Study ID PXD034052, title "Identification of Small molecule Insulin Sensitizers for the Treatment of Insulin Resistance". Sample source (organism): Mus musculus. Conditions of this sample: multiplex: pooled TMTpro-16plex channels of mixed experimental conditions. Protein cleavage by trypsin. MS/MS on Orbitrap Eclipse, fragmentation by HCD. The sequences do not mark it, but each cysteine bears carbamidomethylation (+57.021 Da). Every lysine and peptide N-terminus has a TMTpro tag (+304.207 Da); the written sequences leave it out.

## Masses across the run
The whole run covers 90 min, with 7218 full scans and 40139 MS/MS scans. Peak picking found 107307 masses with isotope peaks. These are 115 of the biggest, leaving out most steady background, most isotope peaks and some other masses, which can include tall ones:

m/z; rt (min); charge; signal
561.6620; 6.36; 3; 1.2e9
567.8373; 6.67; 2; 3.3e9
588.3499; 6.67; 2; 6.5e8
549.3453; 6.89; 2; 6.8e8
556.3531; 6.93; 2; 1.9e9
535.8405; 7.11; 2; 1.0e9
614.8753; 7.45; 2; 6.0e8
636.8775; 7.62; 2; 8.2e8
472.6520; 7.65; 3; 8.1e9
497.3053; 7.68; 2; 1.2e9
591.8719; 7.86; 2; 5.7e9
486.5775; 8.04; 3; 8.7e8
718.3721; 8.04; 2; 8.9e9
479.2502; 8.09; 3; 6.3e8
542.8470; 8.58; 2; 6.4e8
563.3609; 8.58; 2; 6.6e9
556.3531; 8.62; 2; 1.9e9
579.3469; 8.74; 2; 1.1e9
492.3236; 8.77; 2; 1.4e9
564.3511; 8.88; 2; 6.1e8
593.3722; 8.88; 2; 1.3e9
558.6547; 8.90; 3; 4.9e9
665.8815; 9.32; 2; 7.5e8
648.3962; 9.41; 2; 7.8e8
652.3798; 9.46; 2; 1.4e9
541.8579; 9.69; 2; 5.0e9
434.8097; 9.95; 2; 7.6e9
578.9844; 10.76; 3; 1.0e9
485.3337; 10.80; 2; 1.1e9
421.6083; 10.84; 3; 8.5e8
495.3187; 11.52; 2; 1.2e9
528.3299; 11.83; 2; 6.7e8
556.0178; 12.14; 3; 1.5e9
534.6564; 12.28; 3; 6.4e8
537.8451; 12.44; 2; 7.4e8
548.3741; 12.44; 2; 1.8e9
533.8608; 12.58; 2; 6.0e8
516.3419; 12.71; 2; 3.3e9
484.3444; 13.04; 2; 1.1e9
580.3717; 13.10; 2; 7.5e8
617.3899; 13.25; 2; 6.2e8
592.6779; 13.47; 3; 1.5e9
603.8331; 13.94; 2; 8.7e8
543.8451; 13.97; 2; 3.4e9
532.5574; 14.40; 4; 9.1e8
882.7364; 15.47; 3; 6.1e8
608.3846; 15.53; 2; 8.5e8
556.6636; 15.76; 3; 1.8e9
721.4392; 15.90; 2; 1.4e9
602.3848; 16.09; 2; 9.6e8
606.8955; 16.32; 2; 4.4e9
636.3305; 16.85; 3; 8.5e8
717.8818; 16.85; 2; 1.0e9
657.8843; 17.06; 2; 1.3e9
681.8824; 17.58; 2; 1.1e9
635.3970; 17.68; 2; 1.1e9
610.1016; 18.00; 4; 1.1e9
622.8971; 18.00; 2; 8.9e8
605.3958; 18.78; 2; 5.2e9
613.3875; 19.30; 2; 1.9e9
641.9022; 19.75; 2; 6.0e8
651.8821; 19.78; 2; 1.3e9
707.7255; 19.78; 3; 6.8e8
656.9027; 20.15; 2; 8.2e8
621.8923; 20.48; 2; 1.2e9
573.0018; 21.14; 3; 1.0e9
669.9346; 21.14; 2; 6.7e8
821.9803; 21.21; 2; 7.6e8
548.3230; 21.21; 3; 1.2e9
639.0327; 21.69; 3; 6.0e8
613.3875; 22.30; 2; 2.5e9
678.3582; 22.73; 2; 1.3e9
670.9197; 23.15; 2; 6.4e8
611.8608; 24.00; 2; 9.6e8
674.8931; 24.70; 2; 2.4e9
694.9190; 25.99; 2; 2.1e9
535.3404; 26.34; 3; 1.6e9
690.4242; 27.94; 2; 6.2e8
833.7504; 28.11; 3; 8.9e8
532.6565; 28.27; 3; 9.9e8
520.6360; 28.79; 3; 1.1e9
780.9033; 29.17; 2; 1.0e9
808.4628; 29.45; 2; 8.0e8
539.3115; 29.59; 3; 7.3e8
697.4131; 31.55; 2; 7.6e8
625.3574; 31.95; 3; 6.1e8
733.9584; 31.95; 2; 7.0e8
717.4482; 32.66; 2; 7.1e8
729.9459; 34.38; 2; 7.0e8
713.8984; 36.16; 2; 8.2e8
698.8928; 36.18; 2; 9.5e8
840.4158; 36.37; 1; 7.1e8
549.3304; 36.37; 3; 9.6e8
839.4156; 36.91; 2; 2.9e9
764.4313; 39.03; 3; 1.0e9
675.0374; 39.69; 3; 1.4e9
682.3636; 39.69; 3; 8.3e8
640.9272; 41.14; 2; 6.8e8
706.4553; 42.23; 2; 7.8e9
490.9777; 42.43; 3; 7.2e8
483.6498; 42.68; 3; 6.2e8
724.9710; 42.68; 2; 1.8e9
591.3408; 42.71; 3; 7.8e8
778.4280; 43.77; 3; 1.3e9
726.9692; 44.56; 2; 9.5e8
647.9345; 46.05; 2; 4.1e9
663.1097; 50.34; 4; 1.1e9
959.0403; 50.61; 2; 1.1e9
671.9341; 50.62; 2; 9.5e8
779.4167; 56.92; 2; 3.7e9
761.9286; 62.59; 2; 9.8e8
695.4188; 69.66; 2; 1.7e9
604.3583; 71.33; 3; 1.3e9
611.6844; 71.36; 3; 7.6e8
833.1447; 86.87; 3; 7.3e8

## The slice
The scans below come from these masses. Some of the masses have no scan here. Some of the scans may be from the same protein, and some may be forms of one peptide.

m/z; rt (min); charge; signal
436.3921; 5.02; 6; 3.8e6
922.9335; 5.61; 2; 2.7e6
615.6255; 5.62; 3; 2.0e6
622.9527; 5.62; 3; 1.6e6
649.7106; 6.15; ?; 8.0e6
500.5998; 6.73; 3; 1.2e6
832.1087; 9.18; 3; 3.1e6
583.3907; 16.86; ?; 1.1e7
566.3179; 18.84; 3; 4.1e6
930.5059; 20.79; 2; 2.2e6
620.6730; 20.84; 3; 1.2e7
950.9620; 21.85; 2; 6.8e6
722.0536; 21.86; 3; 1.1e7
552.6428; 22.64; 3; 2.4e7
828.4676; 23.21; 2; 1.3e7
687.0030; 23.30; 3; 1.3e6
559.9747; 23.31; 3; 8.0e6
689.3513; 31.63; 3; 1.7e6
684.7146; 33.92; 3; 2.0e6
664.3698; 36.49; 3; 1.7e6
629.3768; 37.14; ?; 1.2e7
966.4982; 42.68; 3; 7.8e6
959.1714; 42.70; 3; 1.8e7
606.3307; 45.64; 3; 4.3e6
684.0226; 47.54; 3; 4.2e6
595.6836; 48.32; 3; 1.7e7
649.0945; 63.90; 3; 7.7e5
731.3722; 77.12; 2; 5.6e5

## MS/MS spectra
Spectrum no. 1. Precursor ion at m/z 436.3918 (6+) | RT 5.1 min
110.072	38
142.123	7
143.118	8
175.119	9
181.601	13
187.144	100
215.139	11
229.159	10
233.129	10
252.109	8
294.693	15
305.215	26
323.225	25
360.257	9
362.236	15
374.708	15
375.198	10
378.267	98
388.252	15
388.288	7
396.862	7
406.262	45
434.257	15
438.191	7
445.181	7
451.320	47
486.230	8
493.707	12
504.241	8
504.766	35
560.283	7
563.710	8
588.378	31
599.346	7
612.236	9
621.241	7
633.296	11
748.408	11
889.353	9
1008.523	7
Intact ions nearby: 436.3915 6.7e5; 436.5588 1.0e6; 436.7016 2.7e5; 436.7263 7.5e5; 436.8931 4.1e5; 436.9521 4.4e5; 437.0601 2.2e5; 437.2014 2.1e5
Rank 1: TLTPGGHAEHDGQPYCHK
Confidence: 0.80
Protein: Cysteine-rich protein 2 (Crip2, Q9DCT8), if the peptide is right
What each peak is: H immonium at 110.07, LT-CO internal at 187.14, LT internal at 215.14, GGH internal at 252.11, y(2) 2+ at 294.69, cleaved tag at 305.22, y(3) 2+ at 374.71, a(1) at 378.27, b(1) at 406.26, y(1) at 451.32, y(5) 2+ at 504.77, y(6)-NH3 2+ at 560.28, y(2) at 588.38, y(3) at 748.41, y(5) at 1008.52

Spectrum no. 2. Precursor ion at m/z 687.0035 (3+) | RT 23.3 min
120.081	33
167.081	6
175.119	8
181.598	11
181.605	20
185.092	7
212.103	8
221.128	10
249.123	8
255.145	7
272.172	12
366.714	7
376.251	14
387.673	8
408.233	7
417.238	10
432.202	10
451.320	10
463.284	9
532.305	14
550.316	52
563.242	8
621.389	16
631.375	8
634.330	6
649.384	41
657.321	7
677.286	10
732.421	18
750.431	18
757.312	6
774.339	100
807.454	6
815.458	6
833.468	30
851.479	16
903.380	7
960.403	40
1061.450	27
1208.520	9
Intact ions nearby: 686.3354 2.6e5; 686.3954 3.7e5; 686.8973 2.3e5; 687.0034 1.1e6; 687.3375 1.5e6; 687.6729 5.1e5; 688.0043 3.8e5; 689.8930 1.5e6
Rank 1: ASSVTTFTGEPNMCPR
Confidence: 0.99
Protein: Cysteine-rich protein 2 (Crip2, Q9DCT8)
What each peak is: F immonium at 120.08, y(1) at 175.12, PN internal at 212.10, TF-CO internal at 221.13, TF internal at 249.12, y(2)-NH3 at 255.15, y(2) at 272.17, b(1) at 376.25, y(6) 2+ at 387.67, y(3) at 432.20, b(2) at 463.28, b(3)-H2O at 532.31, b(3) at 550.32, y(4) at 563.24, a(4) at 621.39, b(4)-H2O at 631.38, b(4) at 649.38, y(5) at 677.29, b(5)-H2O at 732.42, b(5) at 750.43, y(6)-NH3 at 757.31, y(6) at 774.34, b(6)-H2O at 833.47, b(6) at 851.48, y(7) at 903.38, y(8) at 960.40, y(9) at 1061.45, y(10) at 1208.52

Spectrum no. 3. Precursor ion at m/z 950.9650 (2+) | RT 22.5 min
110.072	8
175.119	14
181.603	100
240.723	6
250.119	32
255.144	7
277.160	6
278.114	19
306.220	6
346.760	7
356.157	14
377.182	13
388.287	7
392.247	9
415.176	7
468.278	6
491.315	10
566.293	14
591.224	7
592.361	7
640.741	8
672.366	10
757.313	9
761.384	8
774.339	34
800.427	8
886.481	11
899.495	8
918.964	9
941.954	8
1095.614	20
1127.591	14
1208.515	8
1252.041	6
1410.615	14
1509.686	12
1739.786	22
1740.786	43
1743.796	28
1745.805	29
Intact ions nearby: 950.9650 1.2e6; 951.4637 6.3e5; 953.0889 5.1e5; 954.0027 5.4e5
Relative to scan 2, this peptide measures about 158.07 Da lighter. The peaks in common include scan 2's y(1), y(6) and y(10). Moved by the same mass: scan 2's b(3) to 392.25 (b(1) here), b(4) to 491.32 (b(2) here), b(5) to 592.36 (b(3) here).
Rank 1: SVTTFTGEPNMCPR
Confidence: 0.90
Protein: Cysteine-rich protein 2 (Crip2, Q9DCT8)
What each peak is: y(1) at 175.12, y(2)-NH3 at 255.14, b(1) at 392.25, y(3)-NH3 at 415.18, b(2) at 491.32, b(3) at 592.36, y(6)-NH3 at 757.31, y(6) at 774.34, precursor-H2O 2+ at 941.95, b(8) at 1127.59, y(10) at 1208.52, y(12) at 1410.62, y(13) at 1509.69

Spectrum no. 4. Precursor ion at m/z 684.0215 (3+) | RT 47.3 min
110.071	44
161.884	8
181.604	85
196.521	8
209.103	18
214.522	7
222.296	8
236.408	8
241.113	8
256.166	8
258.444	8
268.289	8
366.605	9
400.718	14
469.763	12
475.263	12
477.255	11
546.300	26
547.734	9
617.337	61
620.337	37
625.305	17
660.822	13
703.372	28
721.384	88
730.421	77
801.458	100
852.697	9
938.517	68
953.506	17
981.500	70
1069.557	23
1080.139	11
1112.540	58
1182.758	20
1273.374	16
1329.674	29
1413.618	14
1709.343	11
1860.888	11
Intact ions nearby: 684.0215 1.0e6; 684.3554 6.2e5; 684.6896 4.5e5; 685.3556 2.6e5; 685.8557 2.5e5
Rank 1: WETPYMHALAAAAASR
Confidence: 0.99
Protein: Guanidinoacetate N-methyltransferase (Gamt, O35969)
What each peak is: H immonium at 110.07, HA internal at 209.10, ALA internal at 256.17, y(10) 2+ at 469.76, y(5) at 475.26, y(6) at 546.30, y(7) at 617.34, b(2) at 620.34, b(7) 2+ at 625.31, b(8) 2+ at 660.82, b(3)-H2O at 703.37, b(3) at 721.38, y(8) at 730.42, y(9) at 801.46, y(10) at 938.52, a(5) at 953.51, b(5) at 981.50, y(11) at 1069.56, b(6) at 1112.54, y(13) at 1329.67

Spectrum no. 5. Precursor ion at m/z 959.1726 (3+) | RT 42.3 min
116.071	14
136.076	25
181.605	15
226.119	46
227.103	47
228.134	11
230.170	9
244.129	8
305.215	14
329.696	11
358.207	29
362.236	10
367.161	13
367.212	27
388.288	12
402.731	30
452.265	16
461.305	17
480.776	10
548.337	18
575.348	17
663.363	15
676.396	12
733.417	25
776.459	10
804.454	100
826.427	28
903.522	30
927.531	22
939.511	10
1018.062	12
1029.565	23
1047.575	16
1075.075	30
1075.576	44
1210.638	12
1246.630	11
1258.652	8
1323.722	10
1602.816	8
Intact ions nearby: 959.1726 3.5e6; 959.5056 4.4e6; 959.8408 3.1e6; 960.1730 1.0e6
Rank 1: GVNTGAVGSYIYDKDPEGTVQP
Confidence: 0.99
Protein: Cysteine-rich protein 2 (Crip2, Q9DCT8)
What each peak is: y(1) at 116.07, Y immonium at 136.08, y(2)-H2O at 226.12, y(2)-NH3 at 227.10, VQ internal at 228.13, y(2) at 244.13, cleaved tag at 305.22, b(1) at 362.24, b(2) at 461.31, DK internal at 548.34, b(3) at 575.35, DKD internal at 663.36, b(4) at 676.40, b(5) at 733.42, a(6) at 776.46, b(6) at 804.45, YDKD internal at 826.43, b(7) at 903.52, b(9)-H2O at 1029.57, b(9) at 1047.58, b(15) 2+ at 1075.08, b(15) 2+ iso1 at 1075.58, b(10) at 1210.64, b(19)-NH3 2+ at 1258.65, b(11) at 1323.72

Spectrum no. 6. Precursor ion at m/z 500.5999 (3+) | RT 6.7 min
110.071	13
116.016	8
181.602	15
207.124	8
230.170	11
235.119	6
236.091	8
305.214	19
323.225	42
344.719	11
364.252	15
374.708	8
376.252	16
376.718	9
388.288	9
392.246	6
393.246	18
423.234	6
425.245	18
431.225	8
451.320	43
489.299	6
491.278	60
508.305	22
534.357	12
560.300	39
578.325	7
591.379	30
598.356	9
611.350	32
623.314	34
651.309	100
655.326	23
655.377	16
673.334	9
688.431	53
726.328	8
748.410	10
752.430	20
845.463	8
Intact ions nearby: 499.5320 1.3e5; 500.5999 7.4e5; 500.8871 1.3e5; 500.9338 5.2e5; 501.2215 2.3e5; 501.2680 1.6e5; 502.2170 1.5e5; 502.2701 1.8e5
Rank 1: ADCPPGM(ox)K
Confidence: 0.99
Protein: FHF complex subunit HOOK interacting protein 2A (Fhip2a, Q8CDM8) (or a close relative)
What each peak is: cleaved tag at 305.21, y(4)-CH4SO 2+ at 344.72, b(1) at 376.25, y(4) 2+ at 376.72, y(5)-CH4SO 2+ at 393.25, y(5) 2+ at 425.25, y(1) at 451.32, b(2) at 491.28, y(2)-CH4SO at 534.36, y(3)-CH4SO at 591.38, y(2) at 598.36, a(3) at 623.31, b(3) at 651.31, y(3) at 655.38, y(4)-CH4SO at 688.43, y(4) at 752.43

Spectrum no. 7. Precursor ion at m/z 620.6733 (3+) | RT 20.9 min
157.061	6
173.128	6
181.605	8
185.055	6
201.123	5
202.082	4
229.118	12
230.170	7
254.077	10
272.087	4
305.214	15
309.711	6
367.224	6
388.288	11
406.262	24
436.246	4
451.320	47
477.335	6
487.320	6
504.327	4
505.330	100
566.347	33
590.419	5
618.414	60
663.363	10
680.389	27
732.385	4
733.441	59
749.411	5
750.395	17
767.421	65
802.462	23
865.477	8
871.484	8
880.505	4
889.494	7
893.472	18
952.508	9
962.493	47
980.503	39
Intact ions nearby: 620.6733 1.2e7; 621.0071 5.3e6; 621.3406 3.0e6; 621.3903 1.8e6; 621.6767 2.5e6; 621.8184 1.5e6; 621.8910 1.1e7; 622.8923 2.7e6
Rank 1: TVIDCSISNDK
Confidence: 0.99
Protein: Transcription factor Dp-1 (Tfdp1, Q08639)
What each peak is: SI-CO internal at 173.13, SI internal at 201.12, SN internal at 202.08, ID internal at 229.12, cleaved tag at 305.21, b(1) at 406.26, y(1) at 451.32, a(2) at 477.34, b(2)-H2O at 487.32, b(2) at 505.33, y(2) at 566.35, a(3) at 590.42, b(3) at 618.41, y(3)-NH3 at 663.36, y(3) at 680.39, b(4) at 733.44, y(4)-H2O at 749.41, y(4)-NH3 at 750.40, y(4) at 767.42, a(5) at 865.48, y(5) at 880.51, b(5) at 893.47, a(6) at 952.51, b(6)-H2O at 962.49, b(6) at 980.50

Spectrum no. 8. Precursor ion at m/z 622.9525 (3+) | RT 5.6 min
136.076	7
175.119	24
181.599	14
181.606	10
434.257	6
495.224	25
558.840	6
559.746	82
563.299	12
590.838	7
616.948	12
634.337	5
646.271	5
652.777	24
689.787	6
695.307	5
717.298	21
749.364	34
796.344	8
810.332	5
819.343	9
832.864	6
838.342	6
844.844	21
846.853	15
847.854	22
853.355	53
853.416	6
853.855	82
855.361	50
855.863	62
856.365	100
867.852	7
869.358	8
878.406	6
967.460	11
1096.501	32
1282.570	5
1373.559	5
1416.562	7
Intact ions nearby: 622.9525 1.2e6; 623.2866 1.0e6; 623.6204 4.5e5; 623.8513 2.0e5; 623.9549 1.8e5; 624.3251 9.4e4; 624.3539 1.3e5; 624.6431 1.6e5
Rank 1: EEADENYNSVNTR, carrying a sodium ion in place of a proton (+21.982 Da) at an undetermined site
Confidence: 0.90
Protein: Syntaxin-4 (Stx4, P70452)
What each peak is: Y immonium at 136.08, y(1) at 175.12, b(1) at 434.26, y(9) 2+ at 559.75, b(2) at 563.30, precursor-H2O 3+ at 616.95, b(3) at 634.34, y(11) 2+ at 652.78, y(12) 2+ at 717.30, b(4) at 749.36, y(7) at 853.42, y(8) at 967.46, y(12)-NH3 at 1416.56

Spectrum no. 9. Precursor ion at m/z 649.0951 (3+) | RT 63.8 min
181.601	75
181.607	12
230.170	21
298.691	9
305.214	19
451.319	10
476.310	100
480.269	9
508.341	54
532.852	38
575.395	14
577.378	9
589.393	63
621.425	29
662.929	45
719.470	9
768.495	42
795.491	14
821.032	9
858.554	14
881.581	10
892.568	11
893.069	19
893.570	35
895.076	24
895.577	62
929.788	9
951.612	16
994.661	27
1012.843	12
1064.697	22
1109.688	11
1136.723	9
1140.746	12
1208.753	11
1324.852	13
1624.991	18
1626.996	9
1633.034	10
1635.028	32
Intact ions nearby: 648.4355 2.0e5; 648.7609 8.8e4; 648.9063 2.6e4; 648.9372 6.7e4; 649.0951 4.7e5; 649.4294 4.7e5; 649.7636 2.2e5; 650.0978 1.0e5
Rank 1: KVDLLFLGK
Confidence: 0.99
Protein: Electron transfer flavoprotein subunit beta (Etfb, Q9DCW4)
What each peak is: cleaved tag at 305.21, y(1) at 451.32, b(3) 2+ at 476.31, y(2) at 508.34, b(4) 2+ at 532.85, b(5) 2+ at 589.39, y(3) at 621.43, b(6) 2+ at 662.93, b(7) 2+ at 719.47, y(4) at 768.50, y(5) at 881.58, b(3) at 951.61, y(6) at 994.66, b(4) at 1064.70, y(7) at 1109.69, y(8) at 1208.75, b(6) at 1324.85

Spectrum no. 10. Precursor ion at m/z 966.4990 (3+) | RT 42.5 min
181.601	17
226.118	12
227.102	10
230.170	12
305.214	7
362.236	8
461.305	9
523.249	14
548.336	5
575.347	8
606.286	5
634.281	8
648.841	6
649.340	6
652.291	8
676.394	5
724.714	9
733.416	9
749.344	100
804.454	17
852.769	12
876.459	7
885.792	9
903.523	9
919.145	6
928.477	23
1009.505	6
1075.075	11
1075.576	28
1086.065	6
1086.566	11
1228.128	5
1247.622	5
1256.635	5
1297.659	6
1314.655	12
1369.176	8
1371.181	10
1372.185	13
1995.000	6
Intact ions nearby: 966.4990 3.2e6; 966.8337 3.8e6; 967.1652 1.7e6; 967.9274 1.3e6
Rank 1: GVNTGAVGSYIYDKDPEGTVQP, carrying a sodium ion in place of a proton (+21.982 Da) at an undetermined site
Confidence: 0.40
Protein: Cysteine-rich protein 2 (Crip2, Q9DCT8), if the peptide is right
What each peak is: y(2)-H2O at 226.12, y(2)-NH3 at 227.10, cleaved tag at 305.21, b(1) at 362.24, b(2) at 461.31, DK internal at 548.34, b(3) at 575.35, y(6)-H2O at 634.28, y(9) 2+ at 648.84, y(9) 2+ iso1 at 649.34, y(6) at 652.29, b(4) at 676.39, b(5) at 733.42, y(7) at 749.34, b(6) at 804.45, b(7) at 903.52, b(15) 2+ at 1075.08

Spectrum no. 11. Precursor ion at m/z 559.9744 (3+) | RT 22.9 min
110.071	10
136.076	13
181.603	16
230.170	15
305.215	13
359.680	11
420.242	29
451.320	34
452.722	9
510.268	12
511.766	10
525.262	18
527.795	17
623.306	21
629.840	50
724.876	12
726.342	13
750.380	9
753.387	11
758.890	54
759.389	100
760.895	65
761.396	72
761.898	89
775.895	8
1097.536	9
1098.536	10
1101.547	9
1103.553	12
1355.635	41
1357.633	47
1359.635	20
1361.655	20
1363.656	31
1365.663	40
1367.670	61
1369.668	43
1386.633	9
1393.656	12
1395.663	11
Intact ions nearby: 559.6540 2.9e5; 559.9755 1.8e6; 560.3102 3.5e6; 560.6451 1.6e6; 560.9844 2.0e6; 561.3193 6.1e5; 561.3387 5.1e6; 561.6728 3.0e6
Rank 1: not identified

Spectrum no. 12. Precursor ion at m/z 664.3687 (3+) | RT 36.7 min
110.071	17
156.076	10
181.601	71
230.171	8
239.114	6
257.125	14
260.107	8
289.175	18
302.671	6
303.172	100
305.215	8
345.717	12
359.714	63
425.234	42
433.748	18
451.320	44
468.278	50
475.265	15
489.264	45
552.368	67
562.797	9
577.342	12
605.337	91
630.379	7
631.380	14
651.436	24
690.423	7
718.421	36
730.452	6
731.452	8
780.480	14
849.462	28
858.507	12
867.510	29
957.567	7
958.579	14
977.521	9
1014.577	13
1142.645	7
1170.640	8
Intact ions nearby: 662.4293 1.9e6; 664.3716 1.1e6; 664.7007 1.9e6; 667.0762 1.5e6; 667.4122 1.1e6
Rank 1: YHLMQFSEVTK
Confidence: 0.99
Protein: PCI domain-containing protein 2 (Pcid2, Q8BFV2)
What each peak is: H immonium at 110.07, MQ internal at 260.11, b(2) 2+ at 303.17, cleaved tag at 305.22, b(3) 2+ at 359.71, b(4) 2+ at 425.23, y(1) at 451.32, b(1) at 468.28, b(5) 2+ at 489.26, y(2) at 552.37, b(6) 2+ at 562.80, a(2) at 577.34, b(2) at 605.34, y(3) at 651.44, a(3) at 690.42, b(3) at 718.42, y(4) at 780.48, b(4) at 849.46, y(5) at 867.51, b(5) at 977.52, y(6) at 1014.58, y(7) at 1142.65

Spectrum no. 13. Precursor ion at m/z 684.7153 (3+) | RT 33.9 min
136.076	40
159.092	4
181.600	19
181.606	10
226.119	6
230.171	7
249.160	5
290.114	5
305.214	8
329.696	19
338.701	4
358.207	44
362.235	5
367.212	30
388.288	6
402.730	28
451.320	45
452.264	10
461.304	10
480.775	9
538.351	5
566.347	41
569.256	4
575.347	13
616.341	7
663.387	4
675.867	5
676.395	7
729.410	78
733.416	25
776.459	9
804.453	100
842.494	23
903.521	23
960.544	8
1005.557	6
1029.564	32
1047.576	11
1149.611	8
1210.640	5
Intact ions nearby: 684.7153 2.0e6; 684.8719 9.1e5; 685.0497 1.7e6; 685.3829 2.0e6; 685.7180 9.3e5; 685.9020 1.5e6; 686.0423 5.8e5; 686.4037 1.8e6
Compared with scan 5, this peptide measures about 823.37 Da lighter. Shared peaks include that scan's b(2), b(3), b(4), b(5), b(6), b(7), b(9) and b(10).
Rank 1: GVNTGAVGSYIYDK
Confidence: 0.99
Protein: Cysteine-rich protein 2 (Crip2, Q9DCT8)
What each peak is: Y immonium at 136.08, cleaved tag at 305.21, b(1) at 362.24, y(1) at 451.32, b(2) at 461.30, y(2) at 566.35, b(3) at 575.35, b(4) at 676.40, y(3) at 729.41, b(5) at 733.42, a(6) at 776.46, b(6) at 804.45, y(4) at 842.49, b(7) at 903.52, b(8) at 960.54, y(5) at 1005.56, b(9)-H2O at 1029.56, b(9) at 1047.58, y(7) at 1149.61, b(10) at 1210.64

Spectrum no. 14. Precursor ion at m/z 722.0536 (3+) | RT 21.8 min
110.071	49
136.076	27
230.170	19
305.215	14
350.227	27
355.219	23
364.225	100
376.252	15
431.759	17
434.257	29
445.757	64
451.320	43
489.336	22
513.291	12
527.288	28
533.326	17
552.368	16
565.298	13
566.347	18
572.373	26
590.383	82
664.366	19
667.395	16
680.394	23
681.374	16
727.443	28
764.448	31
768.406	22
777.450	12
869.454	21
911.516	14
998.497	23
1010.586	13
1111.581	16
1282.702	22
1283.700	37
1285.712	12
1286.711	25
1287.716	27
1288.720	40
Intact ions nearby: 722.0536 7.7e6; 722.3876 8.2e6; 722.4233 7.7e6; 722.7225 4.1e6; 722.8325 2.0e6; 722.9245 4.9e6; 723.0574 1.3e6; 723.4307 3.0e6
Rank 1: AITHYYIETSDDK
Confidence: 0.99
Protein: FHF complex subunit HOOK interacting protein 2A (Fhip2a, Q8CDM8)
What each peak is: H immonium at 110.07, Y immonium at 136.08, cleaved tag at 305.22, b(4)-H2O 2+ at 355.22, b(4) 2+ at 364.23, b(1) at 376.25, b(5) 2+ at 445.76, y(1) at 451.32, b(2) at 489.34, b(6) 2+ at 527.29, y(2) at 566.35, b(3)-H2O at 572.37, b(3) at 590.38, y(3) at 681.37, b(4) at 727.44, y(4) at 768.41, y(5) at 869.45, y(6) at 998.50, y(7) at 1111.58

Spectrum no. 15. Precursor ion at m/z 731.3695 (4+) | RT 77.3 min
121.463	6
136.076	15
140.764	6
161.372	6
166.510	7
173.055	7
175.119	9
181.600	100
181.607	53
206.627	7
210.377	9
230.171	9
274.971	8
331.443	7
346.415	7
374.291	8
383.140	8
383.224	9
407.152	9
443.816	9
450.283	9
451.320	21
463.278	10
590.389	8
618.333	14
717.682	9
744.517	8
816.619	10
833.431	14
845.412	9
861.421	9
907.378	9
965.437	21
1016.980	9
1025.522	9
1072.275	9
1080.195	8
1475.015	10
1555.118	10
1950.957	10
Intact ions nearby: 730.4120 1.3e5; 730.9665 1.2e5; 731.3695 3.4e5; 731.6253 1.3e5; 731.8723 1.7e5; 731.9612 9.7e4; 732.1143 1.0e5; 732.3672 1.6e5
Rank 1: not identified

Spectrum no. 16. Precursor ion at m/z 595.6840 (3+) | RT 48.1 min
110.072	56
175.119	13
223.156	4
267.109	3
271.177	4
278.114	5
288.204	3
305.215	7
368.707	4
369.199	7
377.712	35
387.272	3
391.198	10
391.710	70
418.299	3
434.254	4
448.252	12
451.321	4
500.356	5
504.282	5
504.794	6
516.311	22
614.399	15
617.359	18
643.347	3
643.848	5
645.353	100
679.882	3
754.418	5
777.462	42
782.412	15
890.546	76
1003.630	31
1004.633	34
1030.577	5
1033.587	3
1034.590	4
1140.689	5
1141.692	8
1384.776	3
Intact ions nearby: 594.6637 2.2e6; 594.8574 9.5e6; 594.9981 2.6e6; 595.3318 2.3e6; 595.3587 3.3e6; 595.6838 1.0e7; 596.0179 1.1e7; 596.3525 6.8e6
Rank 1: PNEHILYNLVLR
Confidence: 0.99
Protein: FHF complex subunit HOOK interacting protein 2A (Fhip2a, Q8CDM8)
What each peak is: H immonium at 110.07, y(1) at 175.12, EH internal at 267.11, y(2)-NH3 at 271.18, YN internal at 278.11, y(2) at 288.20, cleaved tag at 305.22, y(3) at 387.27, LYN internal at 391.20, b(4) 2+ at 391.71, b(5) 2+ at 448.25, y(4) at 500.36, ILYN internal at 504.28, b(6) 2+ at 504.79, b(2) at 516.31, y(5) at 614.40, a(3) at 617.36, b(8) 2+ at 643.35, b(8) 2+ iso1 at 643.85, b(3) at 645.35, a(4) at 754.42, y(6) at 777.46, b(4) at 782.41, y(7) at 890.55, y(8) at 1003.63, y(8) iso1 at 1004.63, y(9) at 1140.69

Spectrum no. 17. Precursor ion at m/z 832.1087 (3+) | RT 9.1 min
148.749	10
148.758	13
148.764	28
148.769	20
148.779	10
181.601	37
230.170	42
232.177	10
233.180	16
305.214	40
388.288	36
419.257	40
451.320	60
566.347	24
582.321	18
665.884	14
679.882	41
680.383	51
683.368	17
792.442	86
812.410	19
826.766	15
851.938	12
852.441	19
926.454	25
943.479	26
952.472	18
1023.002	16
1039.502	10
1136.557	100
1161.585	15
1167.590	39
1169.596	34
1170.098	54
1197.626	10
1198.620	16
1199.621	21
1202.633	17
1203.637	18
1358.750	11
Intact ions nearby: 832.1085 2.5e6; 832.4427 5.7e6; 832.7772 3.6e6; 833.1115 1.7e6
Rank 1: NYTENKPSCPEDK
Confidence: 0.99
Protein: FHF complex subunit HOOK interacting protein 2A (Fhip2a, Q8CDM8)
What each peak is: cleaved tag at 305.21, b(1) at 419.26, y(1) at 451.32, y(2) at 566.35, b(2) at 582.32, b(6) 2+ at 679.88, b(6) 2+ iso1 at 680.38, b(3) at 683.37, y(4) at 792.44, b(4) at 812.41, b(9) 2+ at 851.94, b(9) 2+ iso1 at 852.44, b(5) at 926.45, y(5) at 952.47, y(6) at 1039.50, y(7) at 1136.56, b(6) at 1358.75

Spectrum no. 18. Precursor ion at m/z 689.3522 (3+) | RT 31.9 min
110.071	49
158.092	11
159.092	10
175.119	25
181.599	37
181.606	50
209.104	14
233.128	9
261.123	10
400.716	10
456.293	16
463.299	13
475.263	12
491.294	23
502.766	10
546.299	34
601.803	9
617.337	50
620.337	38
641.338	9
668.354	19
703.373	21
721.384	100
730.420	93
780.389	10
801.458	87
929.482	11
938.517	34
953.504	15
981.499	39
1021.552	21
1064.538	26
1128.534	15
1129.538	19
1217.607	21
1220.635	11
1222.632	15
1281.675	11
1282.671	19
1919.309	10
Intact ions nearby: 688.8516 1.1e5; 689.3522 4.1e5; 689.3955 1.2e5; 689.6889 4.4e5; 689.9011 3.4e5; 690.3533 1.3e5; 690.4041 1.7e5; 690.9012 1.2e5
Relative to scan 4, this peptide measures about 15.99 Da heavier. The peaks in common include scan 4's b(3), b(5), y(5), y(6), y(7), y(8), y(9) and y(10). Moved by the same mass: that scan's b(6) to 1128.53.
Rank 1: WETPYM(ox)HALAAAAASR
Confidence: 0.99
Protein: Guanidinoacetate N-methyltransferase (Gamt, O35969)
What each peak is: H immonium at 110.07, y(1)-NH3 at 158.09, W immonium at 159.09, y(1) at 175.12, HA internal at 209.10, PY-CO internal at 233.13, PY internal at 261.12, a(1) at 463.30, y(5) at 475.26, b(1) at 491.29, y(6) at 546.30, y(7) at 617.34, b(2) at 620.34, b(3)-H2O at 703.37, b(3) at 721.38, y(8) at 730.42, y(9) at 801.46, y(10) at 938.52, a(5) at 953.50, b(5) at 981.50, y(11)-CH4SO at 1021.55, b(6)-CH4SO at 1064.54, b(6) at 1128.53, b(6) iso1 at 1129.54, y(13)-CH4SO at 1281.68

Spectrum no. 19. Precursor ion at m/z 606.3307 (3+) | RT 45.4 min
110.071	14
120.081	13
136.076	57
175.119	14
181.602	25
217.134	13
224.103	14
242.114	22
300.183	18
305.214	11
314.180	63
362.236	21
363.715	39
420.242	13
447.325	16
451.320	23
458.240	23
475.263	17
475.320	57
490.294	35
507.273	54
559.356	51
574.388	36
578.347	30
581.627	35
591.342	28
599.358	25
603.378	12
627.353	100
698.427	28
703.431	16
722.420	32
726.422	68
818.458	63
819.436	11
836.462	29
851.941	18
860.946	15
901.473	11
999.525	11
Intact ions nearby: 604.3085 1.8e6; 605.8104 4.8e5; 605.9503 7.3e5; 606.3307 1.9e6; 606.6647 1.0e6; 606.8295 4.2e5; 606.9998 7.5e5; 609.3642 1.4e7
Rank 1: GIVEDYNYGTLLR
Confidence: 0.99
Protein: Protein PBDC1 (Pbdc1, Q9D0B6)
What each peak is: Y immonium at 136.08, y(1) at 175.12, cleaved tag at 305.21, b(1) at 362.24, a(2) at 447.33, b(2) at 475.32, y(5) at 559.36, b(3) at 574.39, b(4) at 703.43, y(6) at 722.42, b(5) at 818.46, y(7)-NH3 at 819.44, y(7) at 836.46, y(8) at 999.53

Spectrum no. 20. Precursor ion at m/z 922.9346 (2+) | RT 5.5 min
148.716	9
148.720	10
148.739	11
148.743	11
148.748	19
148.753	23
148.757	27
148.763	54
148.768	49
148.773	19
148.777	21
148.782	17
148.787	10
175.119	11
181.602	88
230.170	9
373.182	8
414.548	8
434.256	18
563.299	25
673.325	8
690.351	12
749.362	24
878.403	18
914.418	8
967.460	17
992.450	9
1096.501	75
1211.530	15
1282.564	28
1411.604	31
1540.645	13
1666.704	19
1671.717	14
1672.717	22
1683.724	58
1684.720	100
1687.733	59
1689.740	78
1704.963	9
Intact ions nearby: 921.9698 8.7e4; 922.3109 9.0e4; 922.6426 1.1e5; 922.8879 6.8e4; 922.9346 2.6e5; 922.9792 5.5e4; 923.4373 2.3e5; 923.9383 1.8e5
Relative to scan 8, the neutral mass is about 21.98 Da lighter. The peaks in common include that scan's b(1), b(2), b(4), y(1) and y(8).
Rank 1: EEADENYNSVNTR
Confidence: 0.99
Protein: Syntaxin-4 (Stx4, P70452)
What each peak is: y(1) at 175.12, y(3)-NH3 at 373.18, b(1) at 434.26, b(2) at 563.30, y(6)-NH3 at 673.33, y(6) at 690.35, b(4) at 749.36, b(5) at 878.40, precursor-NH3 2+ at 914.42, y(8) at 967.46, b(6) at 992.45, y(9) at 1096.50, y(10) at 1211.53, y(11) at 1282.56, y(12) at 1411.60

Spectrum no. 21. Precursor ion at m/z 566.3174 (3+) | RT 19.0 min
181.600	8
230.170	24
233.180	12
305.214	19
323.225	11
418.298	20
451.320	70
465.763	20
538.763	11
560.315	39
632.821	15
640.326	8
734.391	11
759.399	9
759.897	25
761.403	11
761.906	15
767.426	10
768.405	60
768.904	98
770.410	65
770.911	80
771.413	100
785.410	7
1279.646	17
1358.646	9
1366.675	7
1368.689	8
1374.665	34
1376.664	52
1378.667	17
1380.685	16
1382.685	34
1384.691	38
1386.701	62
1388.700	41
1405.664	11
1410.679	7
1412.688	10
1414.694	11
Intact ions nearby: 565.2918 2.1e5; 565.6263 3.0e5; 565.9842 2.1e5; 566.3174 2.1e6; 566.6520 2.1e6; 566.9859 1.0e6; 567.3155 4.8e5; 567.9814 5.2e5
Rank 1: no reliable match

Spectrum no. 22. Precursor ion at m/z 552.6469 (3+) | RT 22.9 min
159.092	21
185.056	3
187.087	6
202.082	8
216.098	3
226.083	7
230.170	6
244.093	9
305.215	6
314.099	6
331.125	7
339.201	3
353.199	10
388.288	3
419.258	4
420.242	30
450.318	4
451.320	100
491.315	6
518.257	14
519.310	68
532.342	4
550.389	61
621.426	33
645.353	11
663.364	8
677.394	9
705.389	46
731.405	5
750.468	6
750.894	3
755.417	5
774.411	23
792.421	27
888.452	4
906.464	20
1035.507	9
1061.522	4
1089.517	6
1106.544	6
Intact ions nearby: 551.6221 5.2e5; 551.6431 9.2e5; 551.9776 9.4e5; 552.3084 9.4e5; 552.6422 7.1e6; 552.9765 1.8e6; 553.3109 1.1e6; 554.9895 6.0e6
Rank 1: DVWSNEAVK
Confidence: 0.99
Protein: UBX domain-containing protein 7 (Ubxn7, Q6P5G6)
What each peak is: W immonium at 159.09, SN internal at 202.08, NE-CO internal at 216.10, NE-H2O internal at 226.08, NE internal at 244.09, cleaved tag at 305.22, SNE internal at 331.13, b(1) at 420.24, y(1) at 451.32, a(2) at 491.32, b(2) at 519.31, y(2) at 550.39, y(3) at 621.43, a(3) at 677.39, b(3) at 705.39, y(4) at 750.47, b(4)-H2O at 774.41, b(4) at 792.42, b(5)-H2O at 888.45, b(5) at 906.46, b(6) at 1035.51, b(7)-NH3 at 1089.52, b(7) at 1106.54

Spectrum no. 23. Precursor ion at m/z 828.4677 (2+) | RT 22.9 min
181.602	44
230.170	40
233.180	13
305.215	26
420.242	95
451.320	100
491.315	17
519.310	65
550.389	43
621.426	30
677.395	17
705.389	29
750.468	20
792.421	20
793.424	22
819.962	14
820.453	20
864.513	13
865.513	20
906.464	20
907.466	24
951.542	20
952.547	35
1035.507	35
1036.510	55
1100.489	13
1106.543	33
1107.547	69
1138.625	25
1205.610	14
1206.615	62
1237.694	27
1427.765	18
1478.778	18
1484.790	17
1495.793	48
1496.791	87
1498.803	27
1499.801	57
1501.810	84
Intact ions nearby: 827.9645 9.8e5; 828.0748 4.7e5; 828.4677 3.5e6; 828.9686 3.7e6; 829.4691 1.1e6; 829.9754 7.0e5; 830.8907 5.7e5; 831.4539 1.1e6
Same neutral mass as scan 22, in a different charge state and at about the same time. Shared peaks include that scan's b(4), b(5), b(6), b(7), y(1), y(2), y(3) and y(4).
Rank 1: DVWSNEAVK
Confidence: 0.99
Protein: UBX domain-containing protein 7 (Ubxn7, Q6P5G6)
What each peak is: cleaved tag at 305.22, b(1) at 420.24, y(1) at 451.32, a(2) at 491.32, b(2) at 519.31, y(2) at 550.39, y(3) at 621.43, a(3) at 677.40, b(3) at 705.39, y(4) at 750.47, b(4) at 792.42, y(5) at 864.51, b(5) at 906.46, y(6) at 951.54, b(6) at 1035.51, b(7) at 1106.54, b(8) at 1205.61

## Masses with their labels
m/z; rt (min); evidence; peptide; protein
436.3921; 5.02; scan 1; TLTPGGHAEHDGQPYCHK (uncertain); Crip2, if the peptide is right
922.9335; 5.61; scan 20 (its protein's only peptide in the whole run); EEADENYNSVNTR; Stx4 (rests on one peptide)
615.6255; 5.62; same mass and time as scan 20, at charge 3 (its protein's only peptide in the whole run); EEADENYNSVNTR; Stx4 (rests on one peptide)
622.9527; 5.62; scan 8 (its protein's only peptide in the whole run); EEADENYNSVNTR with a sodium ion in place of a proton (+21.982 Da) (unlocalised); Stx4 (rests on one peptide)
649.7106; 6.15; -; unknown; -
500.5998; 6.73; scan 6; ADCPPGM(ox)K; Fhip2a (or a close relative)
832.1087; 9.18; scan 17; NYTENKPSCPEDK; Fhip2a
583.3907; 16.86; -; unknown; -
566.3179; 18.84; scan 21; unknown; -
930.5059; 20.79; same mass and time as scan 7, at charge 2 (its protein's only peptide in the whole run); TVIDCSISNDK; Tfdp1 (rests on one peptide)
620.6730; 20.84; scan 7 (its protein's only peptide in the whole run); TVIDCSISNDK; Tfdp1 (rests on one peptide)
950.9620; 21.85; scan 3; SVTTFTGEPNMCPR; Crip2
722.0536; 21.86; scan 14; AITHYYIETSDDK; Fhip2a
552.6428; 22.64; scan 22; DVWSNEAVK; Ubxn7
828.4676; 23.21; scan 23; DVWSNEAVK; Ubxn7
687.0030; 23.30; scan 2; ASSVTTFTGEPNMCPR; Crip2
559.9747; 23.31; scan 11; unknown; -
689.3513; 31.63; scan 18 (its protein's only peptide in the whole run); WETPYM(ox)HALAAAAASR; Gamt (rests on one peptide)
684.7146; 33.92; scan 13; GVNTGAVGSYIYDK; Crip2
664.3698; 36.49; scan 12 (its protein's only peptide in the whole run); YHLMQFSEVTK; Pcid2 (rests on one peptide)
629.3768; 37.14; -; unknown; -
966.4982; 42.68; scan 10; GVNTGAVGSYIYDKDPEGTVQP, carrying a sodium ion in place of a proton (+21.982 Da) at an undetermined site (only a guess); Crip2, if the peptide is right
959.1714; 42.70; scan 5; GVNTGAVGSYIYDKDPEGTVQP; Crip2
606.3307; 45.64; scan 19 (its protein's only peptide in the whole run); GIVEDYNYGTLLR; Pbdc1 (rests on one peptide)
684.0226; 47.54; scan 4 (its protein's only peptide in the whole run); WETPYMHALAAAAASR; Gamt (rests on one peptide)
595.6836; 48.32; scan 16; PNEHILYNLVLR; Fhip2a
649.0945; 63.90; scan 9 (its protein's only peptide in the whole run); KVDLLFLGK; Etfb (rests on one peptide)
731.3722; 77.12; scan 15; unknown; -

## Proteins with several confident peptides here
- Scans 2, 3, 5 and 13: 4 peptides of Cysteine-rich protein 2 (Crip2, Q9DCT8). These scans cover residues 113-128 and 187-208 of its 208 residues. Scans 1 and 10 may belong here too.
- Scans 6, 14, 16 and 17: 4 peptides of FHF complex subunit HOOK interacting protein 2A (Fhip2a, Q8CDM8). These scans cover residues 32-44, 97-104, 482-493 and 499-511 of its 764 residues. 1 of the peptides could also come from a close relative.